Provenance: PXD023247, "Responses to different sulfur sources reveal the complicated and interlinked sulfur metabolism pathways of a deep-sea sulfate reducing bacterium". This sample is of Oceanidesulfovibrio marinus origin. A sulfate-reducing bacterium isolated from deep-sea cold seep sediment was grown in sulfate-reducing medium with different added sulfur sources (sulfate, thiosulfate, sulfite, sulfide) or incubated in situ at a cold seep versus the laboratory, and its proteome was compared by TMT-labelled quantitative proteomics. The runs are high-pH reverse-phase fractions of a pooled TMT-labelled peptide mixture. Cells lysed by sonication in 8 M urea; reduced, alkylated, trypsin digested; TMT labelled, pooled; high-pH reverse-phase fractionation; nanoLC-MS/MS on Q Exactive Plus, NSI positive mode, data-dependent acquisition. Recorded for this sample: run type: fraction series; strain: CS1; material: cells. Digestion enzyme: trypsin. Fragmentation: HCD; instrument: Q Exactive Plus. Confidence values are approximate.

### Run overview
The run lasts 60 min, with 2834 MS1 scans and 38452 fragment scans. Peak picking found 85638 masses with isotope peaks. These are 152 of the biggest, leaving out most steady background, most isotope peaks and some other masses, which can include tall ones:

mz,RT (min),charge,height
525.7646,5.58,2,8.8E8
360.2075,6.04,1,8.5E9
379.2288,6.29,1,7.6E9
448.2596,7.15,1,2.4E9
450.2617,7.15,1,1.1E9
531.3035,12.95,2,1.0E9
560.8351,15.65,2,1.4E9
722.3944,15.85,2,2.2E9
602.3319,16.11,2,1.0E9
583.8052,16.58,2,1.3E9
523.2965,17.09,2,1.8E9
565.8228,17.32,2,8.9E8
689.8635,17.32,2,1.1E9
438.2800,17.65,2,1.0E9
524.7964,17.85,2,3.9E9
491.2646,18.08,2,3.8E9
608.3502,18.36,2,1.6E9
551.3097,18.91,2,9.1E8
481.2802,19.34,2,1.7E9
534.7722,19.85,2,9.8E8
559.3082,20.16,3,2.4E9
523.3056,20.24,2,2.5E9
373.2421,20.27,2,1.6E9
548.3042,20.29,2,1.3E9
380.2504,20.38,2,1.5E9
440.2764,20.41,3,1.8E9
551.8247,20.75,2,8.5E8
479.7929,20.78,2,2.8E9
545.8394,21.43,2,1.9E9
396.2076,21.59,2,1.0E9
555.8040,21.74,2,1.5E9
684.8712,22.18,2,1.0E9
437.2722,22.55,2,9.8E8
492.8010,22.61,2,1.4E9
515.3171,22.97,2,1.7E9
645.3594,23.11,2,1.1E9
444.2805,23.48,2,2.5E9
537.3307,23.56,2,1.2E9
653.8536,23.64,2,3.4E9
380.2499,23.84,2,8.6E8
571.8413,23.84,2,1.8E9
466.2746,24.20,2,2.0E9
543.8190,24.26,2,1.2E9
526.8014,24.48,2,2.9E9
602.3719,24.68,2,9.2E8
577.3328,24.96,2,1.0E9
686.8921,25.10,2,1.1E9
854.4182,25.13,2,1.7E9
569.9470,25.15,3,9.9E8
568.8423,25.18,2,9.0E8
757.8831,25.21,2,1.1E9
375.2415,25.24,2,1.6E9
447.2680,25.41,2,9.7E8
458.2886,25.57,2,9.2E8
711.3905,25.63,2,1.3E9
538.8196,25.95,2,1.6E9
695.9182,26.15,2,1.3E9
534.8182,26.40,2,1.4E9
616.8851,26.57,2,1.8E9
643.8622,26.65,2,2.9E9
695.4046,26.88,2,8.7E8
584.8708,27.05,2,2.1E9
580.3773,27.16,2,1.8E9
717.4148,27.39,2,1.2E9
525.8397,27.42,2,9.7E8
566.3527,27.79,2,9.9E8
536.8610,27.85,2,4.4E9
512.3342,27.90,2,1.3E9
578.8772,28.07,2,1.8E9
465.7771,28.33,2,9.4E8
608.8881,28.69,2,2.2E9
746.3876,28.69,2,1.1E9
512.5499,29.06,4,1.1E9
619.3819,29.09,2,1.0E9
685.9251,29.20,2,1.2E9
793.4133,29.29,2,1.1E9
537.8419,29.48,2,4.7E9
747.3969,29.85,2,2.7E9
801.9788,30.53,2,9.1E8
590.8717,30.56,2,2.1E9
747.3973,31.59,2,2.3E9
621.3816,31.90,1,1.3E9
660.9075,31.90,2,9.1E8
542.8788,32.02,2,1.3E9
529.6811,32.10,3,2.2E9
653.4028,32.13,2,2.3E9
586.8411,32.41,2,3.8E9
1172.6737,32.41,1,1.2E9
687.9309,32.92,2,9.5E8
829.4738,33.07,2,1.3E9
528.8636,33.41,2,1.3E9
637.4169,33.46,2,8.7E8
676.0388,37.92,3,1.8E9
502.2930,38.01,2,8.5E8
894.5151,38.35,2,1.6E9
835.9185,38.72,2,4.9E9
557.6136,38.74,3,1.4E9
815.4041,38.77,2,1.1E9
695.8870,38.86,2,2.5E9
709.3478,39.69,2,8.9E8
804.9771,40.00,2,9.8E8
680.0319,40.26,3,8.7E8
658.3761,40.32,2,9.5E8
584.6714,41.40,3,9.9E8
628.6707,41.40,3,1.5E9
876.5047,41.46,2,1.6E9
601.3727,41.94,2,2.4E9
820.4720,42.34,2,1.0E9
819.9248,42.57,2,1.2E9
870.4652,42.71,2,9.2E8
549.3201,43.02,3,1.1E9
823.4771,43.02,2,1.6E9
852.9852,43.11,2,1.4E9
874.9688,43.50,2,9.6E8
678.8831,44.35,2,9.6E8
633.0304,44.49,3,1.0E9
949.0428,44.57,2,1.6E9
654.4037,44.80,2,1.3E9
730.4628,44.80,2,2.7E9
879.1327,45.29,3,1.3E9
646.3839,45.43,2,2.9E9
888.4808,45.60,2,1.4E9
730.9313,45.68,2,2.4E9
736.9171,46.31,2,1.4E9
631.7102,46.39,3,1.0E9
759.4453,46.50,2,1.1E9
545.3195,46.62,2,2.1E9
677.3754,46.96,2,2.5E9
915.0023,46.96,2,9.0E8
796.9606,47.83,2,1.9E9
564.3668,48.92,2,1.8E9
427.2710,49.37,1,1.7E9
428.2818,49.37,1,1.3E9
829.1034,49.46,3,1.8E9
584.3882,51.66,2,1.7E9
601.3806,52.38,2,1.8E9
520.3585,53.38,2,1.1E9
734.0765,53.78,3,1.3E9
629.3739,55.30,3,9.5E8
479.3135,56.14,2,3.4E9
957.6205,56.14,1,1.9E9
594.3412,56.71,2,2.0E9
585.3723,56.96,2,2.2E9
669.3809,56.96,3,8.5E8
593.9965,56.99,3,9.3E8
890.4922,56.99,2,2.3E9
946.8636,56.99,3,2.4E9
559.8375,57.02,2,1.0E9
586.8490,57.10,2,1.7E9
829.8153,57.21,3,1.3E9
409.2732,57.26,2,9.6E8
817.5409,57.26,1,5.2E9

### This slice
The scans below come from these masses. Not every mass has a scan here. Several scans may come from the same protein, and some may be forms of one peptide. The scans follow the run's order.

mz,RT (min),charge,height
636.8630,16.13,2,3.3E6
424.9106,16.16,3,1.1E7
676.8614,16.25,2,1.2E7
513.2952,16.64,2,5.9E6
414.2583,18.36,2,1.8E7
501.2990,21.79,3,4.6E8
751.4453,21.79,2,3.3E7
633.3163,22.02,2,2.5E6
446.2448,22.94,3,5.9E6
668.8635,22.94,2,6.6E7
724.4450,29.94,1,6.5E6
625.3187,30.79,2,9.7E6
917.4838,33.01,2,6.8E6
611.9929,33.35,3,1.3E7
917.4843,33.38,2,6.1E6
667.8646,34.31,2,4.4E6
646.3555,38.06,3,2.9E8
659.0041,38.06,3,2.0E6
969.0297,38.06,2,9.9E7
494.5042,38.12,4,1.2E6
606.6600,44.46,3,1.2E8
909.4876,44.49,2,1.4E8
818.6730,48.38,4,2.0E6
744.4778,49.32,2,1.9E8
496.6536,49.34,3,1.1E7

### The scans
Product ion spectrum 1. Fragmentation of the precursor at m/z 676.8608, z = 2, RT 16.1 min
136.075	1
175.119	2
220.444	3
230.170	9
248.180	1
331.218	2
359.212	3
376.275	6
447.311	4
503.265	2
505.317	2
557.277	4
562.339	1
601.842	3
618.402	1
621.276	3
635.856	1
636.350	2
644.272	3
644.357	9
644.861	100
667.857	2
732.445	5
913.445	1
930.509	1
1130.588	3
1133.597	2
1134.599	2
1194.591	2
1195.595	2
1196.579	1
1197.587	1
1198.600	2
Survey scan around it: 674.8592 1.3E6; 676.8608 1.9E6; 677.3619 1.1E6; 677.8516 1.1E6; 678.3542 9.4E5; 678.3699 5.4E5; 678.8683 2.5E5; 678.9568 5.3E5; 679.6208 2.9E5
Fragment ions: 376.275 is y1; 505.317 is y2; 618.402 is y3; 732.445 is y4; 359.212 is b1; 621.276 is b3; 930.509 is y6-CH4SO; 557.277 is b3-CH4SO; 913.445 is b6-CH4SO; 331.218 is a1; 644.861 is prec-CH4SO^2; 667.857 is prec-H2O^2; 230.170 is tag ion
Sequences that fit:
1. (tmt)-EM(ox)DNIEK(tmt)	90%

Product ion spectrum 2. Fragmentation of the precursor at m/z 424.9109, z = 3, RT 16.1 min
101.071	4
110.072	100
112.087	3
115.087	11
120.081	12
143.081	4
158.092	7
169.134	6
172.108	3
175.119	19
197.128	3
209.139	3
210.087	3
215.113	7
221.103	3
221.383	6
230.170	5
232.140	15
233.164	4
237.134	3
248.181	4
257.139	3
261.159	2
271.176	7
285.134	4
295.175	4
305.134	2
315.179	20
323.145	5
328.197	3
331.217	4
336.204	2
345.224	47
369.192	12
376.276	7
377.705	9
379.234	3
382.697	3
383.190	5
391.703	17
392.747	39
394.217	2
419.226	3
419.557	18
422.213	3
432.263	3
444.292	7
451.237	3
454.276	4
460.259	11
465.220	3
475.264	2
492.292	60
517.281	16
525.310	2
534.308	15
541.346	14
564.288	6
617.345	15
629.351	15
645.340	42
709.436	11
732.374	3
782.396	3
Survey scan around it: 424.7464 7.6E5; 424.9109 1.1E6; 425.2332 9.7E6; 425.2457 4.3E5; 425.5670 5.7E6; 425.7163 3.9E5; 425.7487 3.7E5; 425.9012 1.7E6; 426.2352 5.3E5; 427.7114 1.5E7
Fragment ions: 175.119 is y1; 232.140 is y2; 345.224 is y3; 444.292 is y4; 541.346 is y5; 271.176 is y5^2; 709.436 is y7; 143.081 is b2; 465.220 is b5; 564.288 is b6; 732.374 is b8; 158.092 is y1-NH3; 215.113 is y2-NH3; 328.197 is y3-NH3; 115.087 is a2; 172.108 is a3; 323.145 is internal-GQH; 422.213 is internal-GQHV; 101.071 is Q immonium; 110.072 is H immonium; 112.087 is R-NH3 immonium
Sequences that fit:
1. AAGQHVPAPVLGR	99%

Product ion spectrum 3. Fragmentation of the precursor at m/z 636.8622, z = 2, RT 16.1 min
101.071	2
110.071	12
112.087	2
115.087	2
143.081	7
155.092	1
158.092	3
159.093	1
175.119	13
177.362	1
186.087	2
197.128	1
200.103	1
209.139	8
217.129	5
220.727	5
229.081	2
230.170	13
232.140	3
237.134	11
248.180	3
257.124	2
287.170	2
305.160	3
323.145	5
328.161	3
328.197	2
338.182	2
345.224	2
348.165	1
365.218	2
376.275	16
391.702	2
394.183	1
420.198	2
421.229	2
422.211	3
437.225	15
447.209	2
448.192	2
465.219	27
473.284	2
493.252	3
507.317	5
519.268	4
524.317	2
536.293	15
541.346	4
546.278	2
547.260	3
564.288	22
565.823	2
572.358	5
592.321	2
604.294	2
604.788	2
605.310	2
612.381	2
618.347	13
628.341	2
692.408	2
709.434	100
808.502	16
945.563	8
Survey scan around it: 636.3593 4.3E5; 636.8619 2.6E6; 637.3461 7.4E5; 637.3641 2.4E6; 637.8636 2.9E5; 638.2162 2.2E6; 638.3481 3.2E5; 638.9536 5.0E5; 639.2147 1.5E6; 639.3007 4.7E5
The same neutral mass as scan 2, in a different charge state and at about the same time. Recurring here: that scan's b2, b5, b6, y1, y2, y3, y5 and y7.
Fragment ions: 175.119 is y1; 232.140 is y2; 345.224 is y3; 541.346 is y5; 612.381 is y6; 709.434 is y7; 808.502 is y8; 945.563 is y9; 473.284 is y9^2; 565.823 is y11^2; 143.081 is b2; 200.103 is b3; 328.161 is b4; 465.219 is b5; 564.288 is b6; 158.092 is y1-NH3; 328.197 is y3-NH3; 524.317 is y5-NH3; 692.408 is y7-NH3; 447.209 is b5-H2O; 448.192 is b5-NH3; 546.278 is b6-H2O; 547.260 is b6-NH3; 115.087 is a2; 437.225 is a5; 536.293 is a6; 628.341 is prec-NH3^2; 186.087 is internal-GQ; 197.128 is internal-VP; 209.139 is internal-HV-CO; 237.134 is internal-HV; 257.124 is internal-AGQ; 323.145 is internal-GQH; 365.218 is internal-VPAP; 394.183 is internal-AGQH; 422.211 is internal-GQHV; 101.071 is Q immonium; 110.071 is H immonium; 112.087 is R-NH3 immonium
Sequences that fit:
1. AAGQHVPAPVLGR	99%

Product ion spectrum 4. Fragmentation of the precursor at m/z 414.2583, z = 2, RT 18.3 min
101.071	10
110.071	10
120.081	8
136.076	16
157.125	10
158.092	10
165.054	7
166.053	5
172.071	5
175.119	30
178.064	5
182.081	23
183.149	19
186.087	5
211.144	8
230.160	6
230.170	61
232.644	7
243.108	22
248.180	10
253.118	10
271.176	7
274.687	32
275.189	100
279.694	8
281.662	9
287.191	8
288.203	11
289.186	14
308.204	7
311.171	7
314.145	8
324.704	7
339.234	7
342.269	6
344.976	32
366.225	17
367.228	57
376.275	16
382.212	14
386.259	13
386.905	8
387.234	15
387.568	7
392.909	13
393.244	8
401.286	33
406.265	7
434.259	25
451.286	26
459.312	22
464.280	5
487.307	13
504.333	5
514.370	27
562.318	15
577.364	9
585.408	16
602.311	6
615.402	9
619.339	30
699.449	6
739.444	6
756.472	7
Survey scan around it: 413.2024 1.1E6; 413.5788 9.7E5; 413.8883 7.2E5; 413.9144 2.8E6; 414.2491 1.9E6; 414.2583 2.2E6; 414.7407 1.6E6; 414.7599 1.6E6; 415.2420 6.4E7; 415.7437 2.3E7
Fragment ions: 175.119 is y1; 288.203 is y2; 401.286 is y3; 514.370 is y4; 585.408 is y5; 699.449 is y6; 756.472 is y7; 243.108 is b3; 314.145 is b4; 158.092 is y1-NH3; 271.176 is y2-NH3; 739.444 is y7-NH3; 101.071 is a2
Sequences that fit:
1. AGNAIILR	99%

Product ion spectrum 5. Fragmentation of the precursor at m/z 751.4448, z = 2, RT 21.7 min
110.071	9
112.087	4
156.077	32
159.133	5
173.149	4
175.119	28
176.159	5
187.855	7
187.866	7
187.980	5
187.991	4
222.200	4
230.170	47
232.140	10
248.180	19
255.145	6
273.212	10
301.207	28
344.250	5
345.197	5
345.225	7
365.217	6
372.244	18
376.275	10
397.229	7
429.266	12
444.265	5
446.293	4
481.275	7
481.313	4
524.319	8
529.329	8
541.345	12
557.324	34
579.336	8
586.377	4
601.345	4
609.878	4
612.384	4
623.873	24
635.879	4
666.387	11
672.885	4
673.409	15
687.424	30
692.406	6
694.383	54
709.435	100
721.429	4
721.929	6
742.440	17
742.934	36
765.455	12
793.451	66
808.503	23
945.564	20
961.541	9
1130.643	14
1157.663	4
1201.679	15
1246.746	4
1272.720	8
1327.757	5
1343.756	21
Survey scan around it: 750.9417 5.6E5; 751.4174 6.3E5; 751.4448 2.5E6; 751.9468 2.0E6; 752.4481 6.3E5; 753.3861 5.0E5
Relative to scan 2, the neutral mass is about 229.16 Da heavier. Shared peaks include scan 2's y1, y2, y3, y5 and y7. Moved by the same mass: that scan's b2 to 372.244, b5 to 694.383, b6 to 793.451, b8 to 961.541.
Fragment ions: 175.119 is y1; 232.140 is y2; 345.225 is y3; 541.345 is y5; 612.384 is y6; 709.435 is y7; 808.503 is y8; 945.564 is y9; 1130.643 is y11; 1201.679 is y12; 601.345 is y12^2; 301.207 is b1; 372.244 is b2; 429.266 is b3; 557.324 is b4; 694.383 is b5; 793.451 is b6; 397.229 is b6^2; 961.541 is b8; 481.275 is b8^2; 1157.663 is b10; 579.336 is b10^2; 635.879 is b11^2; 1327.757 is b12; 524.319 is y5-NH3; 692.406 is y7-NH3; 273.212 is a1; 344.250 is a2; 529.329 is a4; 666.387 is a5; 765.455 is a6; 742.440 is prec-H2O^2; 742.934 is prec-NH3^2; 365.217 is internal-VPAP; 110.071 is H immonium; 112.087 is R-NH3 immonium; 230.170 is tag ion
Sequences that fit:
1. (tmt)-AAGQHVPAPVLGR	99%

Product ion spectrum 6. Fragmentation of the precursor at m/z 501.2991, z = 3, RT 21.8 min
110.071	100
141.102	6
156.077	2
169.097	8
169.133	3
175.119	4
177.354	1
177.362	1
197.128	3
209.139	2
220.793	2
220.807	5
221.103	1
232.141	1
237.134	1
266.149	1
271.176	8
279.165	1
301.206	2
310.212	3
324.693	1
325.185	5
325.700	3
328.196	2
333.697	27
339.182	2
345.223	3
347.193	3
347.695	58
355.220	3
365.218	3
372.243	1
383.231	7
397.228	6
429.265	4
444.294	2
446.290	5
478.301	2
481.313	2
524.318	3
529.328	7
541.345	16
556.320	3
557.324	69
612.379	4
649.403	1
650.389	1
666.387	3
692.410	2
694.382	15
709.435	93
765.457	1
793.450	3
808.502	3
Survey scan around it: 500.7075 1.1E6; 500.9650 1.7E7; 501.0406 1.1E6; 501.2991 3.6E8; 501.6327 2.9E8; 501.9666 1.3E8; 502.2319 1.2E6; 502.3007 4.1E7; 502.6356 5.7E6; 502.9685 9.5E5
Same neutral mass as scan 5, in a different charge state and at about the same time. Recurring here: scan 5's b6^2, y1, y2, y3, y5, y6, y7 and y8.
Fragment ions: 175.119 is y1; 232.141 is y2; 345.223 is y3; 444.294 is y4; 541.345 is y5; 271.176 is y5^2; 612.379 is y6; 709.435 is y7; 355.220 is y7^2; 808.502 is y8; 301.206 is b1; 372.243 is b2; 429.265 is b3; 557.324 is b4; 694.382 is b5; 347.695 is b5^2; 793.450 is b6; 397.228 is b6^2; 328.196 is y3-NH3; 524.318 is y5-NH3; 692.410 is y7-NH3; 339.182 is b5-NH3^2; 529.328 is a4; 666.387 is a5; 765.457 is a6; 141.102 is internal-PA-CO; 169.097 is internal-PA; 169.133 is internal-VP-CO; 197.128 is internal-VP; 209.139 is internal-HV-CO; 237.134 is internal-HV; 266.149 is internal-PAP; 310.212 is internal-PVL; 365.218 is internal-VPAP; 478.301 is internal-PAPVL; 110.071 is H immonium
Sequences that fit:
1. (tmt)-AAGQHVPAPVLGR	99%

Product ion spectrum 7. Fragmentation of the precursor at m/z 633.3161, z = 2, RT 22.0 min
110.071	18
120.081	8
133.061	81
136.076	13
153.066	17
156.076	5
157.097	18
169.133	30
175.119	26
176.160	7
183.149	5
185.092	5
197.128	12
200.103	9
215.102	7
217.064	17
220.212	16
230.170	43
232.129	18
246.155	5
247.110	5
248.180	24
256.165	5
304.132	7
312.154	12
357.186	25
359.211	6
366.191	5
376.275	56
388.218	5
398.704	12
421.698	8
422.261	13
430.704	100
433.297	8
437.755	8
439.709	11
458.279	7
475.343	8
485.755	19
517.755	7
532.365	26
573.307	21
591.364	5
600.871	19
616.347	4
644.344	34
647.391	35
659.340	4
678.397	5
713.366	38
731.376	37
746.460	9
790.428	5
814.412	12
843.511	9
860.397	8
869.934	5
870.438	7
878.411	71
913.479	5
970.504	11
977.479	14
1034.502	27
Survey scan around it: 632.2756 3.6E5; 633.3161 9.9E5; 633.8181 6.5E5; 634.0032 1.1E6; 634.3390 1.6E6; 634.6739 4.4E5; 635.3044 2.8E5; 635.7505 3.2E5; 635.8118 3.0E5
Fragment ions: 133.061 is y1; 232.129 is y2; 388.218 is y4; 359.211 is b1; 458.279 is b2; 573.307 is b3; 644.344 is b4; 731.376 is b5; 878.411 is b6; 977.479 is b7; 1034.502 is b8; 215.102 is y2-NH3; 713.366 is b5-H2O; 814.412 is b6-CH4SO; 860.397 is b6-H2O; 913.479 is b7-CH4SO; 970.504 is b8-CH4SO; 616.347 is a4; 256.165 is internal-VGV; 304.132 is internal-M(ox)VG; 230.170 is tag ion
Sequences that fit:
1. (tmt)-EVDASM(ox)VGVN	99%

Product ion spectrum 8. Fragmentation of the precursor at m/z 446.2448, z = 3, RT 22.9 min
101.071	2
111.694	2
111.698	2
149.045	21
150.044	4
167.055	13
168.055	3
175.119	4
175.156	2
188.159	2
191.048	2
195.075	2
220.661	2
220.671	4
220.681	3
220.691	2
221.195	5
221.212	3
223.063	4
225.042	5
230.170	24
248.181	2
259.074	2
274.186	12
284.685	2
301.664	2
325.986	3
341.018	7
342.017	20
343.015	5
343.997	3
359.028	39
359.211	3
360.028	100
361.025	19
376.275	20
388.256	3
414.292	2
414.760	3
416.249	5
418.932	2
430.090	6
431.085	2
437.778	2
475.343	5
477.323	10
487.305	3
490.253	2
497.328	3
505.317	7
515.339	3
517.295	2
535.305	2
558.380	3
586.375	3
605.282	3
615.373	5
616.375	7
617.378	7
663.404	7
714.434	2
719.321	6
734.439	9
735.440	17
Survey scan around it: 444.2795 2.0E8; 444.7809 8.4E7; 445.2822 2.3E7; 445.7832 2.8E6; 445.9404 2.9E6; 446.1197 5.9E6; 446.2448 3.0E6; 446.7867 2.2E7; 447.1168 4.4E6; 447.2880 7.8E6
Relative to scan 1, this peptide measures about 15.99 Da lighter. Recurring here: that scan's b1, y1 and y2. Shifted by that mass: that scan's b3 to 605.282.
Fragment ions: 376.275 is y1; 505.317 is y2; 359.211 is b1; 490.253 is b2; 605.282 is b3; 719.321 is b4; 487.305 is y2-H2O; 714.434 is y4-H2O; 230.170 is tag ion
Sequences that fit:
1. (tmt)-EMDNIEK(tmt)	90%

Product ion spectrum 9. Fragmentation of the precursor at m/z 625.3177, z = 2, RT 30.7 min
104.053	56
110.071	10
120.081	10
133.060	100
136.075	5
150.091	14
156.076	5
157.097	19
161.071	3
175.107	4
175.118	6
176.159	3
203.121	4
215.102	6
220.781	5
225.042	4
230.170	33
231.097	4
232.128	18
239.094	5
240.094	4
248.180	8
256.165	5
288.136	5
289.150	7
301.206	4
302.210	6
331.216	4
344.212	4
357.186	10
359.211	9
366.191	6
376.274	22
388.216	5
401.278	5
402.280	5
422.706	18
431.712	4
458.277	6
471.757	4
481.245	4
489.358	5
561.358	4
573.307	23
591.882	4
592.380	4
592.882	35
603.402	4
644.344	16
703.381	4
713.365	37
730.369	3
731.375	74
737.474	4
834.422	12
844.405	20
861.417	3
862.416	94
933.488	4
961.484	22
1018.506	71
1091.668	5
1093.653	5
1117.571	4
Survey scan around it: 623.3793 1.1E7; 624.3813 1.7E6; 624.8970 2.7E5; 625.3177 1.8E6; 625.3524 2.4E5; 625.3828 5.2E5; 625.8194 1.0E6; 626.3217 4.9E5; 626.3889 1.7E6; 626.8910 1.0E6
Against scan 7, this peptide measures about 16.00 Da lighter. Shared peaks include scan 7's b1, b2, b3, b4, b5, y1, y2 and y4. Moved by the same mass: scan 7's b6 to 862.416, b7 to 961.484, b8 to 1018.506.
Fragment ions: 133.060 is y1; 232.128 is y2; 289.150 is y3; 388.216 is y4; 359.211 is b1; 458.277 is b2; 573.307 is b3; 644.344 is b4; 731.375 is b5; 862.416 is b6; 961.484 is b7; 1018.506 is b8; 1117.571 is b9; 215.102 is y2-NH3; 713.365 is b5-H2O; 844.405 is b6-H2O; 331.216 is a1; 703.381 is a5; 834.422 is a6; 933.488 is a7; 157.097 is internal-VG; 256.165 is internal-VGV; 288.136 is internal-MVG; 104.053 is M immonium; 230.170 is tag ion
Sequences that fit:
1. (tmt)-EVDASMVGVN	99%

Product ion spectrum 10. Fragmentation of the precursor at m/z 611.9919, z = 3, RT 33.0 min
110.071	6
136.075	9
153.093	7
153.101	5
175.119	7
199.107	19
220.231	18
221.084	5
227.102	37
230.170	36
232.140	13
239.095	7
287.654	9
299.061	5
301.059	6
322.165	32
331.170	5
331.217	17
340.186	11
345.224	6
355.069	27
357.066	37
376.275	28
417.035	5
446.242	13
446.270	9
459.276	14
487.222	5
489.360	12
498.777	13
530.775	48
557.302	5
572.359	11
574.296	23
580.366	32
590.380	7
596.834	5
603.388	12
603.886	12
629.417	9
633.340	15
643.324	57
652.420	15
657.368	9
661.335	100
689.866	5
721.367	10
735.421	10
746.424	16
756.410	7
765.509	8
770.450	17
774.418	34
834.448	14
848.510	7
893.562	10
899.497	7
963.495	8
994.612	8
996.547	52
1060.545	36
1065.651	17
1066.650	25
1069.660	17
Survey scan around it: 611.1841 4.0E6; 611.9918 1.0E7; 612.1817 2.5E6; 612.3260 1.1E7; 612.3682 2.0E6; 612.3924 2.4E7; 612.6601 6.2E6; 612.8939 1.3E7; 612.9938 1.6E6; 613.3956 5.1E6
Fragment ions: 175.119 is y1; 232.140 is y2; 345.224 is y3; 446.270 is y4; 721.367 is y6; 834.448 is y7; 963.495 is y8; 1060.545 is y9; 530.775 is y9^2; 446.242 is b2; 661.335 is b4; 774.418 is b5; 557.302 is y5-NH3; 657.368 is y6-CH4SO; 770.450 is y7-CH4SO; 899.497 is y8-CH4SO; 996.547 is y9-CH4SO; 498.777 is y9-CH4SO^2; 643.324 is b4-H2O; 756.410 is b5-H2O; 633.340 is a4; 746.424 is a5; 340.186 is internal-IPE; 487.222 is internal-PELM(ox); 230.170 is tag ion
Sequences that fit:
1. (tmt)-SEQSIPELM(ox)QTIGR	99%

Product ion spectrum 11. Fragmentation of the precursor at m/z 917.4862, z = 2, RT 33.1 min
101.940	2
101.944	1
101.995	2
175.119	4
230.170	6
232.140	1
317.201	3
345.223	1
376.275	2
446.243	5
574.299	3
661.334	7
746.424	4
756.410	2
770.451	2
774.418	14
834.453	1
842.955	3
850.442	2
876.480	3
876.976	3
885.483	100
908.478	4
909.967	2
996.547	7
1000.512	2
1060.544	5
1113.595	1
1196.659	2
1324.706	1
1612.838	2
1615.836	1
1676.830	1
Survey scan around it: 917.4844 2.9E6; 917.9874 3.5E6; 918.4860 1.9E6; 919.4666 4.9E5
The same neutral mass as scan 10, in a different charge state and at about the same time. Shared peaks include scan 10's b2, b4, b5, y1, y2, y3, y7 and y9.
Fragment ions: 175.119 is y1; 232.140 is y2; 345.223 is y3; 834.453 is y7; 1060.544 is y9; 317.201 is b1; 446.243 is b2; 574.299 is b3; 661.334 is b4; 774.418 is b5; 1000.512 is b7; 1113.595 is b8; 770.451 is y7-CH4SO; 996.547 is y9-CH4SO; 1196.659 is y11-CH4SO; 756.410 is b5-H2O; 746.424 is a5; 885.483 is prec-CH4SO^2; 908.478 is prec-H2O^2; 230.170 is tag ion
Sequences that fit:
1. (tmt)-SEQSIPELM(ox)QTIGR	99%

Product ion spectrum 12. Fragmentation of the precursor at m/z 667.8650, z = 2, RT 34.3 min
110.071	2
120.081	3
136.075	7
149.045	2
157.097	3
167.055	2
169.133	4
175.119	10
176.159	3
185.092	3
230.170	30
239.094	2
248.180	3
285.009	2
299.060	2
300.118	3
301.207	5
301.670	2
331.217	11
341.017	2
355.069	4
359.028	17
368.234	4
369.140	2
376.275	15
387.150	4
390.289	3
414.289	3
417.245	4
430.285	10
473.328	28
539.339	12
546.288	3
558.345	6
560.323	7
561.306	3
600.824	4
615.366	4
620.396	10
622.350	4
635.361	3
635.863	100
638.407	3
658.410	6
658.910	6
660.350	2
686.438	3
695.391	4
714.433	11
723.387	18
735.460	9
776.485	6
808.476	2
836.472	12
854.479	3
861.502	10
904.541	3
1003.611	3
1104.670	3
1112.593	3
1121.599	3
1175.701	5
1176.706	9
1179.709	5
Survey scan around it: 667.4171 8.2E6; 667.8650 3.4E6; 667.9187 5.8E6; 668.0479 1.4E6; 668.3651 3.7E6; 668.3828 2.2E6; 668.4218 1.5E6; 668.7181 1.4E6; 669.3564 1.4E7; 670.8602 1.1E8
Fragment ions: 175.119 is y1; 417.245 is y3; 546.288 is y4; 854.479 is b6-CH4SO; 635.863 is prec-CH4SO^2; 230.170 is tag ion
Sequences that fit:
1. (tmt)-M(ox)ALVEELER	90%

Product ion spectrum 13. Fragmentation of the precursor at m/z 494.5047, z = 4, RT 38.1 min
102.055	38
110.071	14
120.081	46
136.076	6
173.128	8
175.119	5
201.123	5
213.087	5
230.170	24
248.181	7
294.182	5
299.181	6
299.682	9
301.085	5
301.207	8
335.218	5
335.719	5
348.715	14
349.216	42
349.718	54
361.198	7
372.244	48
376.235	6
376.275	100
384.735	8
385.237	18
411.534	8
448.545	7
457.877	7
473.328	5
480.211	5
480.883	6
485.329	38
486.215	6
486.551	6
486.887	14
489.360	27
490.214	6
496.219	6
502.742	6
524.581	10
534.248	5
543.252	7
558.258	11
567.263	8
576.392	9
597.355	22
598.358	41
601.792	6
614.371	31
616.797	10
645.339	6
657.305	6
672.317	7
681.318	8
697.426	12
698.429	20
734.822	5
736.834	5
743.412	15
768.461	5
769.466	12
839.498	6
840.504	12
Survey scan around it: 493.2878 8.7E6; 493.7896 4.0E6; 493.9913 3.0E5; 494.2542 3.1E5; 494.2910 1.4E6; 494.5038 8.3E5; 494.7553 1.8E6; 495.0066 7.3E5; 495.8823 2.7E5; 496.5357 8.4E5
Fragment ions: 376.275 is y1; 489.360 is y2; 576.392 is y3; 502.742 is y7^2; 567.263 is y8^2; 616.797 is y9^2; 681.318 is y10^2; 301.207 is b1; 372.244 is b2; 485.329 is b3; 614.371 is b4; 743.412 is b5; 558.258 is y8-H2O^2; 672.317 is y10-H2O^2; 736.834 is y11-H2O^2; 102.055 is E immonium; 230.170 is tag ion
Sequences that fit:
1. (tmt)-AALEEVESESSSLK(tmt) with a calcium ion in place of two protons (+37.947 Da); the site is not settled	90%

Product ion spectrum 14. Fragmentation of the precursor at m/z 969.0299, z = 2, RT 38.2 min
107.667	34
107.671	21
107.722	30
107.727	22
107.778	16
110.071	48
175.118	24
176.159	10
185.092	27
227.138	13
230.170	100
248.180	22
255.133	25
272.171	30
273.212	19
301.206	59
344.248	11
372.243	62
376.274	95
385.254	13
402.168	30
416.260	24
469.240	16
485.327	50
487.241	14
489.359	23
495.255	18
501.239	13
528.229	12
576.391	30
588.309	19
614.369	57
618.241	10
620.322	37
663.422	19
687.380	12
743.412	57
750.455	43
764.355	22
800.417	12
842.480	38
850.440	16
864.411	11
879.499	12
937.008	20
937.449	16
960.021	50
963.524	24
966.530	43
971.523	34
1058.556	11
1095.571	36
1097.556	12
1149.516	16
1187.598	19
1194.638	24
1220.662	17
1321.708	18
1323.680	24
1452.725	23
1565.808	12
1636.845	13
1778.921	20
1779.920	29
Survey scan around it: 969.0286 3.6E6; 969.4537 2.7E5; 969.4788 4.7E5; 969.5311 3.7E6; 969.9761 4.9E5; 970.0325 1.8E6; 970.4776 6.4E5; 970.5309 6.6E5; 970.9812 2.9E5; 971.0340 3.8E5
Against scan 13, the neutral mass is about 37.94 Da lighter. The peaks in common include scan 13's b1, b2, b3, b4, b5, y1, y2 and y3.
Fragment ions: 376.274 is y1; 489.359 is y2; 576.391 is y3; 663.422 is y4; 750.455 is y5; 879.499 is y6; 966.530 is y7; 1095.571 is y8; 1194.638 is y9; 1323.680 is y10; 1452.725 is y11; 1565.808 is y12; 1636.845 is y13; 301.206 is b1; 372.243 is b2; 485.327 is b3; 614.369 is b4; 743.412 is b5; 842.480 is b6; 971.523 is b7; 1058.556 is b8; 1187.598 is b9; 273.212 is a1; 344.248 is a2; 960.021 is prec-H2O^2; 230.170 is tag ion
Sequences that fit:
1. (tmt)-AALEEVESESSSLK(tmt)	99%

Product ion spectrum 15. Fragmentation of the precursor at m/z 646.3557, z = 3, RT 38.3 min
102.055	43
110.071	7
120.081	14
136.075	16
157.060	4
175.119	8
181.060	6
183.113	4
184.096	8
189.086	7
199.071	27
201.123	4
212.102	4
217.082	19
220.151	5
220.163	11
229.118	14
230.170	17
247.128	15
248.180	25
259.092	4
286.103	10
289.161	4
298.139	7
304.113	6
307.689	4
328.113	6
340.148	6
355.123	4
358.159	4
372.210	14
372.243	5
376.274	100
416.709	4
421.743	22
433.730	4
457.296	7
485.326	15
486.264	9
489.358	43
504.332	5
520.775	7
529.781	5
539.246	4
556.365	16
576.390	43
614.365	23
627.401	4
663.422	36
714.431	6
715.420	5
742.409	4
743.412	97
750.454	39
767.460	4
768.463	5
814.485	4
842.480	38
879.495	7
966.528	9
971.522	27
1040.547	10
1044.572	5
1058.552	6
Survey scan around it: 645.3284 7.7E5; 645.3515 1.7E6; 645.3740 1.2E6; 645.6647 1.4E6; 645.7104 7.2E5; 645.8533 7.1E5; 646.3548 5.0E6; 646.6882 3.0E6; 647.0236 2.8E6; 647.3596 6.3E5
The same neutral mass as scan 14, at another charge and at about the same time. Shared peaks include scan 14's b8, y1, y2, y3, y4, y5, y6 and y7.
Fragment ions: 376.274 is y1; 489.358 is y2; 576.390 is y3; 663.422 is y4; 750.454 is y5; 879.495 is y6; 966.528 is y7; 372.243 is b2; 485.326 is b3; 614.365 is b4; 743.412 is b5; 842.480 is b6; 971.522 is b7; 1058.552 is b8; 1040.547 is b8-H2O; 715.420 is a5; 814.485 is a6; 183.113 is internal-SL-H2O; 189.086 is internal-ES-CO; 199.071 is internal-ES-H2O; 201.123 is internal-SL; 217.082 is internal-ES; 229.118 is internal-EV; 259.092 is internal-EE; 286.103 is internal-SES-H2O; 304.113 is internal-SES; 340.148 is internal-EEV-H2O; 358.159 is internal-EEV; 102.055 is E immonium; 230.170 is tag ion
Sequences that fit:
1. (tmt)-AALEEVESESSSLK(tmt)	99%

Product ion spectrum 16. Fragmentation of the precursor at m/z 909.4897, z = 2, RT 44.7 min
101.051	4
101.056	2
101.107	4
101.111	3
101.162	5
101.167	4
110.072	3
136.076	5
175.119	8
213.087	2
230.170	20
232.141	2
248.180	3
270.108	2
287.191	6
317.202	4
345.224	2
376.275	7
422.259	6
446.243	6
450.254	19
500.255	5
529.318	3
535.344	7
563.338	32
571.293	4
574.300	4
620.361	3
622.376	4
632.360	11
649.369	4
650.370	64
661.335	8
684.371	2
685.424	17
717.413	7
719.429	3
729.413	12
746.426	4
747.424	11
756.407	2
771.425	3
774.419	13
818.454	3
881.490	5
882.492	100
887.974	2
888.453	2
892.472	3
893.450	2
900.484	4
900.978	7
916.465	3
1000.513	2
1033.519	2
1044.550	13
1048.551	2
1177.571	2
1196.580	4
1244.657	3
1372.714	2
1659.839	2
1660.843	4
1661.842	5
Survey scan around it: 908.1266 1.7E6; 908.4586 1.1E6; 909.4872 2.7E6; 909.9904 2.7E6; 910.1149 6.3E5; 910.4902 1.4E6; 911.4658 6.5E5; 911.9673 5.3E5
Relative to scan 10, this peptide measures about 15.99 Da lighter. The peaks in common include scan 10's b2, b4, b5, y1, y2 and y3. Moved by the same mass: that scan's y7 to 818.454, y9 to 1044.550.
Fragment ions: 175.119 is y1; 232.141 is y2; 345.224 is y3; 818.454 is y7; 1044.550 is y9; 317.202 is b1; 446.243 is b2; 574.300 is b3; 661.335 is b4; 774.419 is b5; 1000.513 is b7; 756.407 is b5-H2O; 746.426 is a5; 900.484 is prec-H2O^2; 900.978 is prec-NH3^2; 230.170 is tag ion
Sequences that fit:
1. (tmt)-SEQSIPELMQTIGR	99%
Probably mixed in: (tmt)-QLM(ox)AESQYPDGFTVTMIAPNNR/3 at m/z 910.12, with 500.255 is y4; 571.293 is y5; 916.465 is y8; 1033.519 is b7; 1196.580 is b8

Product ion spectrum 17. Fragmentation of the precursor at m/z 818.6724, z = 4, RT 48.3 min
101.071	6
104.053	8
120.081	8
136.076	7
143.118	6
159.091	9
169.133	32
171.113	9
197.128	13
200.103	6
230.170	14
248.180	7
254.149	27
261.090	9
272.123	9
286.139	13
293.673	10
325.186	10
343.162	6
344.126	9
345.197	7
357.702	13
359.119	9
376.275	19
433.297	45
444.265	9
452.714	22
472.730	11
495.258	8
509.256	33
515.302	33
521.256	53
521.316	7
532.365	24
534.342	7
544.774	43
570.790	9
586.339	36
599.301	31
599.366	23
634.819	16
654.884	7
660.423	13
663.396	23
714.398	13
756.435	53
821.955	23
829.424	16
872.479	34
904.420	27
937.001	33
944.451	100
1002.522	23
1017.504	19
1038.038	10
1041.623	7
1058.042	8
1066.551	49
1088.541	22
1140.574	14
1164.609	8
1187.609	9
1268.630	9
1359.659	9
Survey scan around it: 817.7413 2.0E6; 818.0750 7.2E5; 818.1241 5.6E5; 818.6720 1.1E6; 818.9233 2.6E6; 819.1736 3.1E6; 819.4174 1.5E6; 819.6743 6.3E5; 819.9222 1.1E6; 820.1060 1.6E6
Fragment ions: 376.275 is y1; 433.297 is y2; 532.365 is y3; 660.423 is y4; 1041.623 is y8; 521.316 is y8^2; 599.366 is y9^2; 663.396 is y10^2; 756.435 is y11^2; 821.955 is y12^2; 872.479 is y13^2; 937.001 is y14^2; 1002.522 is y15^2; 1038.038 is y16^2; 1066.551 is y17^2; 1164.609 is y19^2; 345.197 is b1; 444.265 is b2; 515.302 is b3; 586.339 is b4; 714.398 is b5; 829.424 is b6; 944.451 is b7; 1140.574 is b9; 1268.630 is b11; 654.884 is y10-NH3^2; 1058.042 is y17-NH3^2; 143.118 is internal-VA-CO; 169.133 is internal-PV-CO; 171.113 is internal-VA; 197.128 is internal-PV; 200.103 is internal-AQ; 254.149 is internal-PVG; 261.090 is internal-ME; 325.186 is internal-PVGA; 359.119 is internal-QDD; 101.071 is Q immonium; 104.053 is M immonium; 159.091 is W immonium; 230.170 is tag ion
Sequences that fit:
1. (tmt)-DVAAQDDPVGAMETMWQRPNGLQVGK(tmt)	99%

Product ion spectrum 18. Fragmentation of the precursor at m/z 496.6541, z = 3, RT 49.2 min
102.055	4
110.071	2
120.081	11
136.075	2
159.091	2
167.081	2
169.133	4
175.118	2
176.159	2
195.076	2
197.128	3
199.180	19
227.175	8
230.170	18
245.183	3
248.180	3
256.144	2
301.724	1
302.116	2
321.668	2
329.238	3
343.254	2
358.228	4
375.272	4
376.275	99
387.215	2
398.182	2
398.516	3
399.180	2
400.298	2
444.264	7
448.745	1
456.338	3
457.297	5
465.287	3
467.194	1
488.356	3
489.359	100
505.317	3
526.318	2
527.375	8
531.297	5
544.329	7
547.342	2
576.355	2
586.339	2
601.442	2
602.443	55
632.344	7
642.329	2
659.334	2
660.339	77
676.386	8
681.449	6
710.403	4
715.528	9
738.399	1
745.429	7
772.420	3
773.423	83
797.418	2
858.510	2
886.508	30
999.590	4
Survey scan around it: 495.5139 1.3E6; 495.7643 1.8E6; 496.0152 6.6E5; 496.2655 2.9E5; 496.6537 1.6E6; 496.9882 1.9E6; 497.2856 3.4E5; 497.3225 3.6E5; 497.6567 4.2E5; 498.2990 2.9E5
Fragment ions: 376.275 is y1; 489.359 is y2; 245.183 is y2^2; 602.443 is y3; 301.724 is y3^2; 715.528 is y4; 329.238 is b1; 444.264 is b2; 531.297 is b3; 660.339 is b4; 773.423 is b5; 886.508 is b6; 999.590 is b7; 642.329 is b4-H2O; 632.344 is a4; 745.429 is a5; 858.510 is a6; 199.180 is internal-II-CO; 227.175 is internal-II; 102.055 is E immonium; 230.170 is tag ion
Sequences that fit:
1. (tmt)-VDSEIILLK(tmt)	99%

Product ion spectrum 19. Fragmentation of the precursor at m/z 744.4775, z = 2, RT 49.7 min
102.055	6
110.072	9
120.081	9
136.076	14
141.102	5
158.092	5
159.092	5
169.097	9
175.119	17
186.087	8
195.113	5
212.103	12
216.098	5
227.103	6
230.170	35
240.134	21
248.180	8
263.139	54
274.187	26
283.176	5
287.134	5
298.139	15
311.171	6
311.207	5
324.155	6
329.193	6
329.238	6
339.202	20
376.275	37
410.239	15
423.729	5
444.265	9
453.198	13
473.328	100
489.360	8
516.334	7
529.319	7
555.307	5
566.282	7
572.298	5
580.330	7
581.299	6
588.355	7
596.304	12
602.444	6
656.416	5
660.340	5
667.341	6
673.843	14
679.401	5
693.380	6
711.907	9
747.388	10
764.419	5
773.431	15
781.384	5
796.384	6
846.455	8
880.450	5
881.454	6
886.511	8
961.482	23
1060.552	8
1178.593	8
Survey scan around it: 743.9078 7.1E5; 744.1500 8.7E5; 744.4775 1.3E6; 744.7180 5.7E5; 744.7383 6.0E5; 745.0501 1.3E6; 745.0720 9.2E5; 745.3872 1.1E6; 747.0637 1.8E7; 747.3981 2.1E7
The same neutral mass as scan 18, in a different charge state and at about the same time. The peaks in common include scan 18's b1, b2, b4, b5, b6, y1, y2 and y3.
Fragment ions: 376.275 is y1; 489.360 is y2; 602.444 is y3; 329.238 is b1; 444.265 is b2; 660.340 is b4; 773.431 is b5; 886.511 is b6; 102.055 is E immonium; 230.170 is tag ion
Sequences that fit:
1. (tmt)-VDSEIILLK(tmt)	90%

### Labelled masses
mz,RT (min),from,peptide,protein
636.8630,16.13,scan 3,AAGQHVPAPVLGR,C4-type zinc ribbon domain-containing protein (A0A6P1ZM74)
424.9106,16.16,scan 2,AAGQHVPAPVLGR,C4-type zinc ribbon domain-containing protein (A0A6P1ZM74)
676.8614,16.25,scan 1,(tmt)-EM(ox)DNIEK(tmt),C4-type zinc ribbon domain-containing protein (A0A6P1ZM74)
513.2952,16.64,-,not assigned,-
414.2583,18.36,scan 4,AGNAIILR,proA
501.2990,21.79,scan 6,(tmt)-AAGQHVPAPVLGR,C4-type zinc ribbon domain-containing protein (A0A6P1ZM74)
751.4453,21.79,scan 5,(tmt)-AAGQHVPAPVLGR,C4-type zinc ribbon domain-containing protein (A0A6P1ZM74)
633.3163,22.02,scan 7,(tmt)-EVDASM(ox)VGVN,proA
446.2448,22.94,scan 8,(tmt)-EMDNIEK(tmt),C4-type zinc ribbon domain-containing protein (A0A6P1ZM74)
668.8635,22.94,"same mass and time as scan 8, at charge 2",(tmt)-EMDNIEK(tmt),C4-type zinc ribbon domain-containing protein (A0A6P1ZM74)
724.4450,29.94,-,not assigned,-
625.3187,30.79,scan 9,(tmt)-EVDASMVGVN,proA
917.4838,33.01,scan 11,(tmt)-SEQSIPELM(ox)QTIGR,proA
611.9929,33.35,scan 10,(tmt)-SEQSIPELM(ox)QTIGR,proA
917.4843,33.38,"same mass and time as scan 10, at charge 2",(tmt)-SEQSIPELM(ox)QTIGR,proA
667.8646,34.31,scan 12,(tmt)-M(ox)ALVEELER,C4-type zinc ribbon domain-containing protein (A0A6P1ZM74)
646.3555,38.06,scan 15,(tmt)-AALEEVESESSSLK(tmt),C4-type zinc ribbon domain-containing protein (A0A6P1ZM74)
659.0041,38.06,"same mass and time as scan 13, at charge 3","(tmt)-AALEEVESESSSLK(tmt) and a calcium ion in place of two protons (+37.947 Da), position not fixed by the fragments",C4-type zinc ribbon domain-containing protein (A0A6P1ZM74)
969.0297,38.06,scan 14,(tmt)-AALEEVESESSSLK(tmt),C4-type zinc ribbon domain-containing protein (A0A6P1ZM74)
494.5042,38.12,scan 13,"(tmt)-AALEEVESESSSLK(tmt) plus a calcium ion in place of two protons (+37.947 Da), site not determined",C4-type zinc ribbon domain-containing protein (A0A6P1ZM74)
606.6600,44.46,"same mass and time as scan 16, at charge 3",(tmt)-SEQSIPELMQTIGR,proA
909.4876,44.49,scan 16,(tmt)-SEQSIPELMQTIGR,proA
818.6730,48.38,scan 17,(tmt)-DVAAQDDPVGAMETMWQRPNGLQVGK(tmt),proA
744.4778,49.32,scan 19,(tmt)-VDSEIILLK(tmt),C4-type zinc ribbon domain-containing protein (A0A6P1ZM74)
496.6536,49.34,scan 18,(tmt)-VDSEIILLK(tmt),C4-type zinc ribbon domain-containing protein (A0A6P1ZM74)

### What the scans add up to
- Scans 1, 2, 3, 5, 6, 8, 12, 13, 14, 15, 18 and 19: 5 peptides of C4-type zinc ribbon domain-containing protein (DQK91_07110, A0A6P1ZM74). These scans cover residues 17-25, 99-105, 115-123, 126-139 and 169-181 of its 265 residues.
- Scans 4, 7, 9, 10, 11, 16 and 17: 4 peptides of Gamma-glutamyl phosphate reductase (proA, A0ABX6NCR7). These scans cover residues 2-15, 90-115, 144-151 and 363-372 of its 422 residues.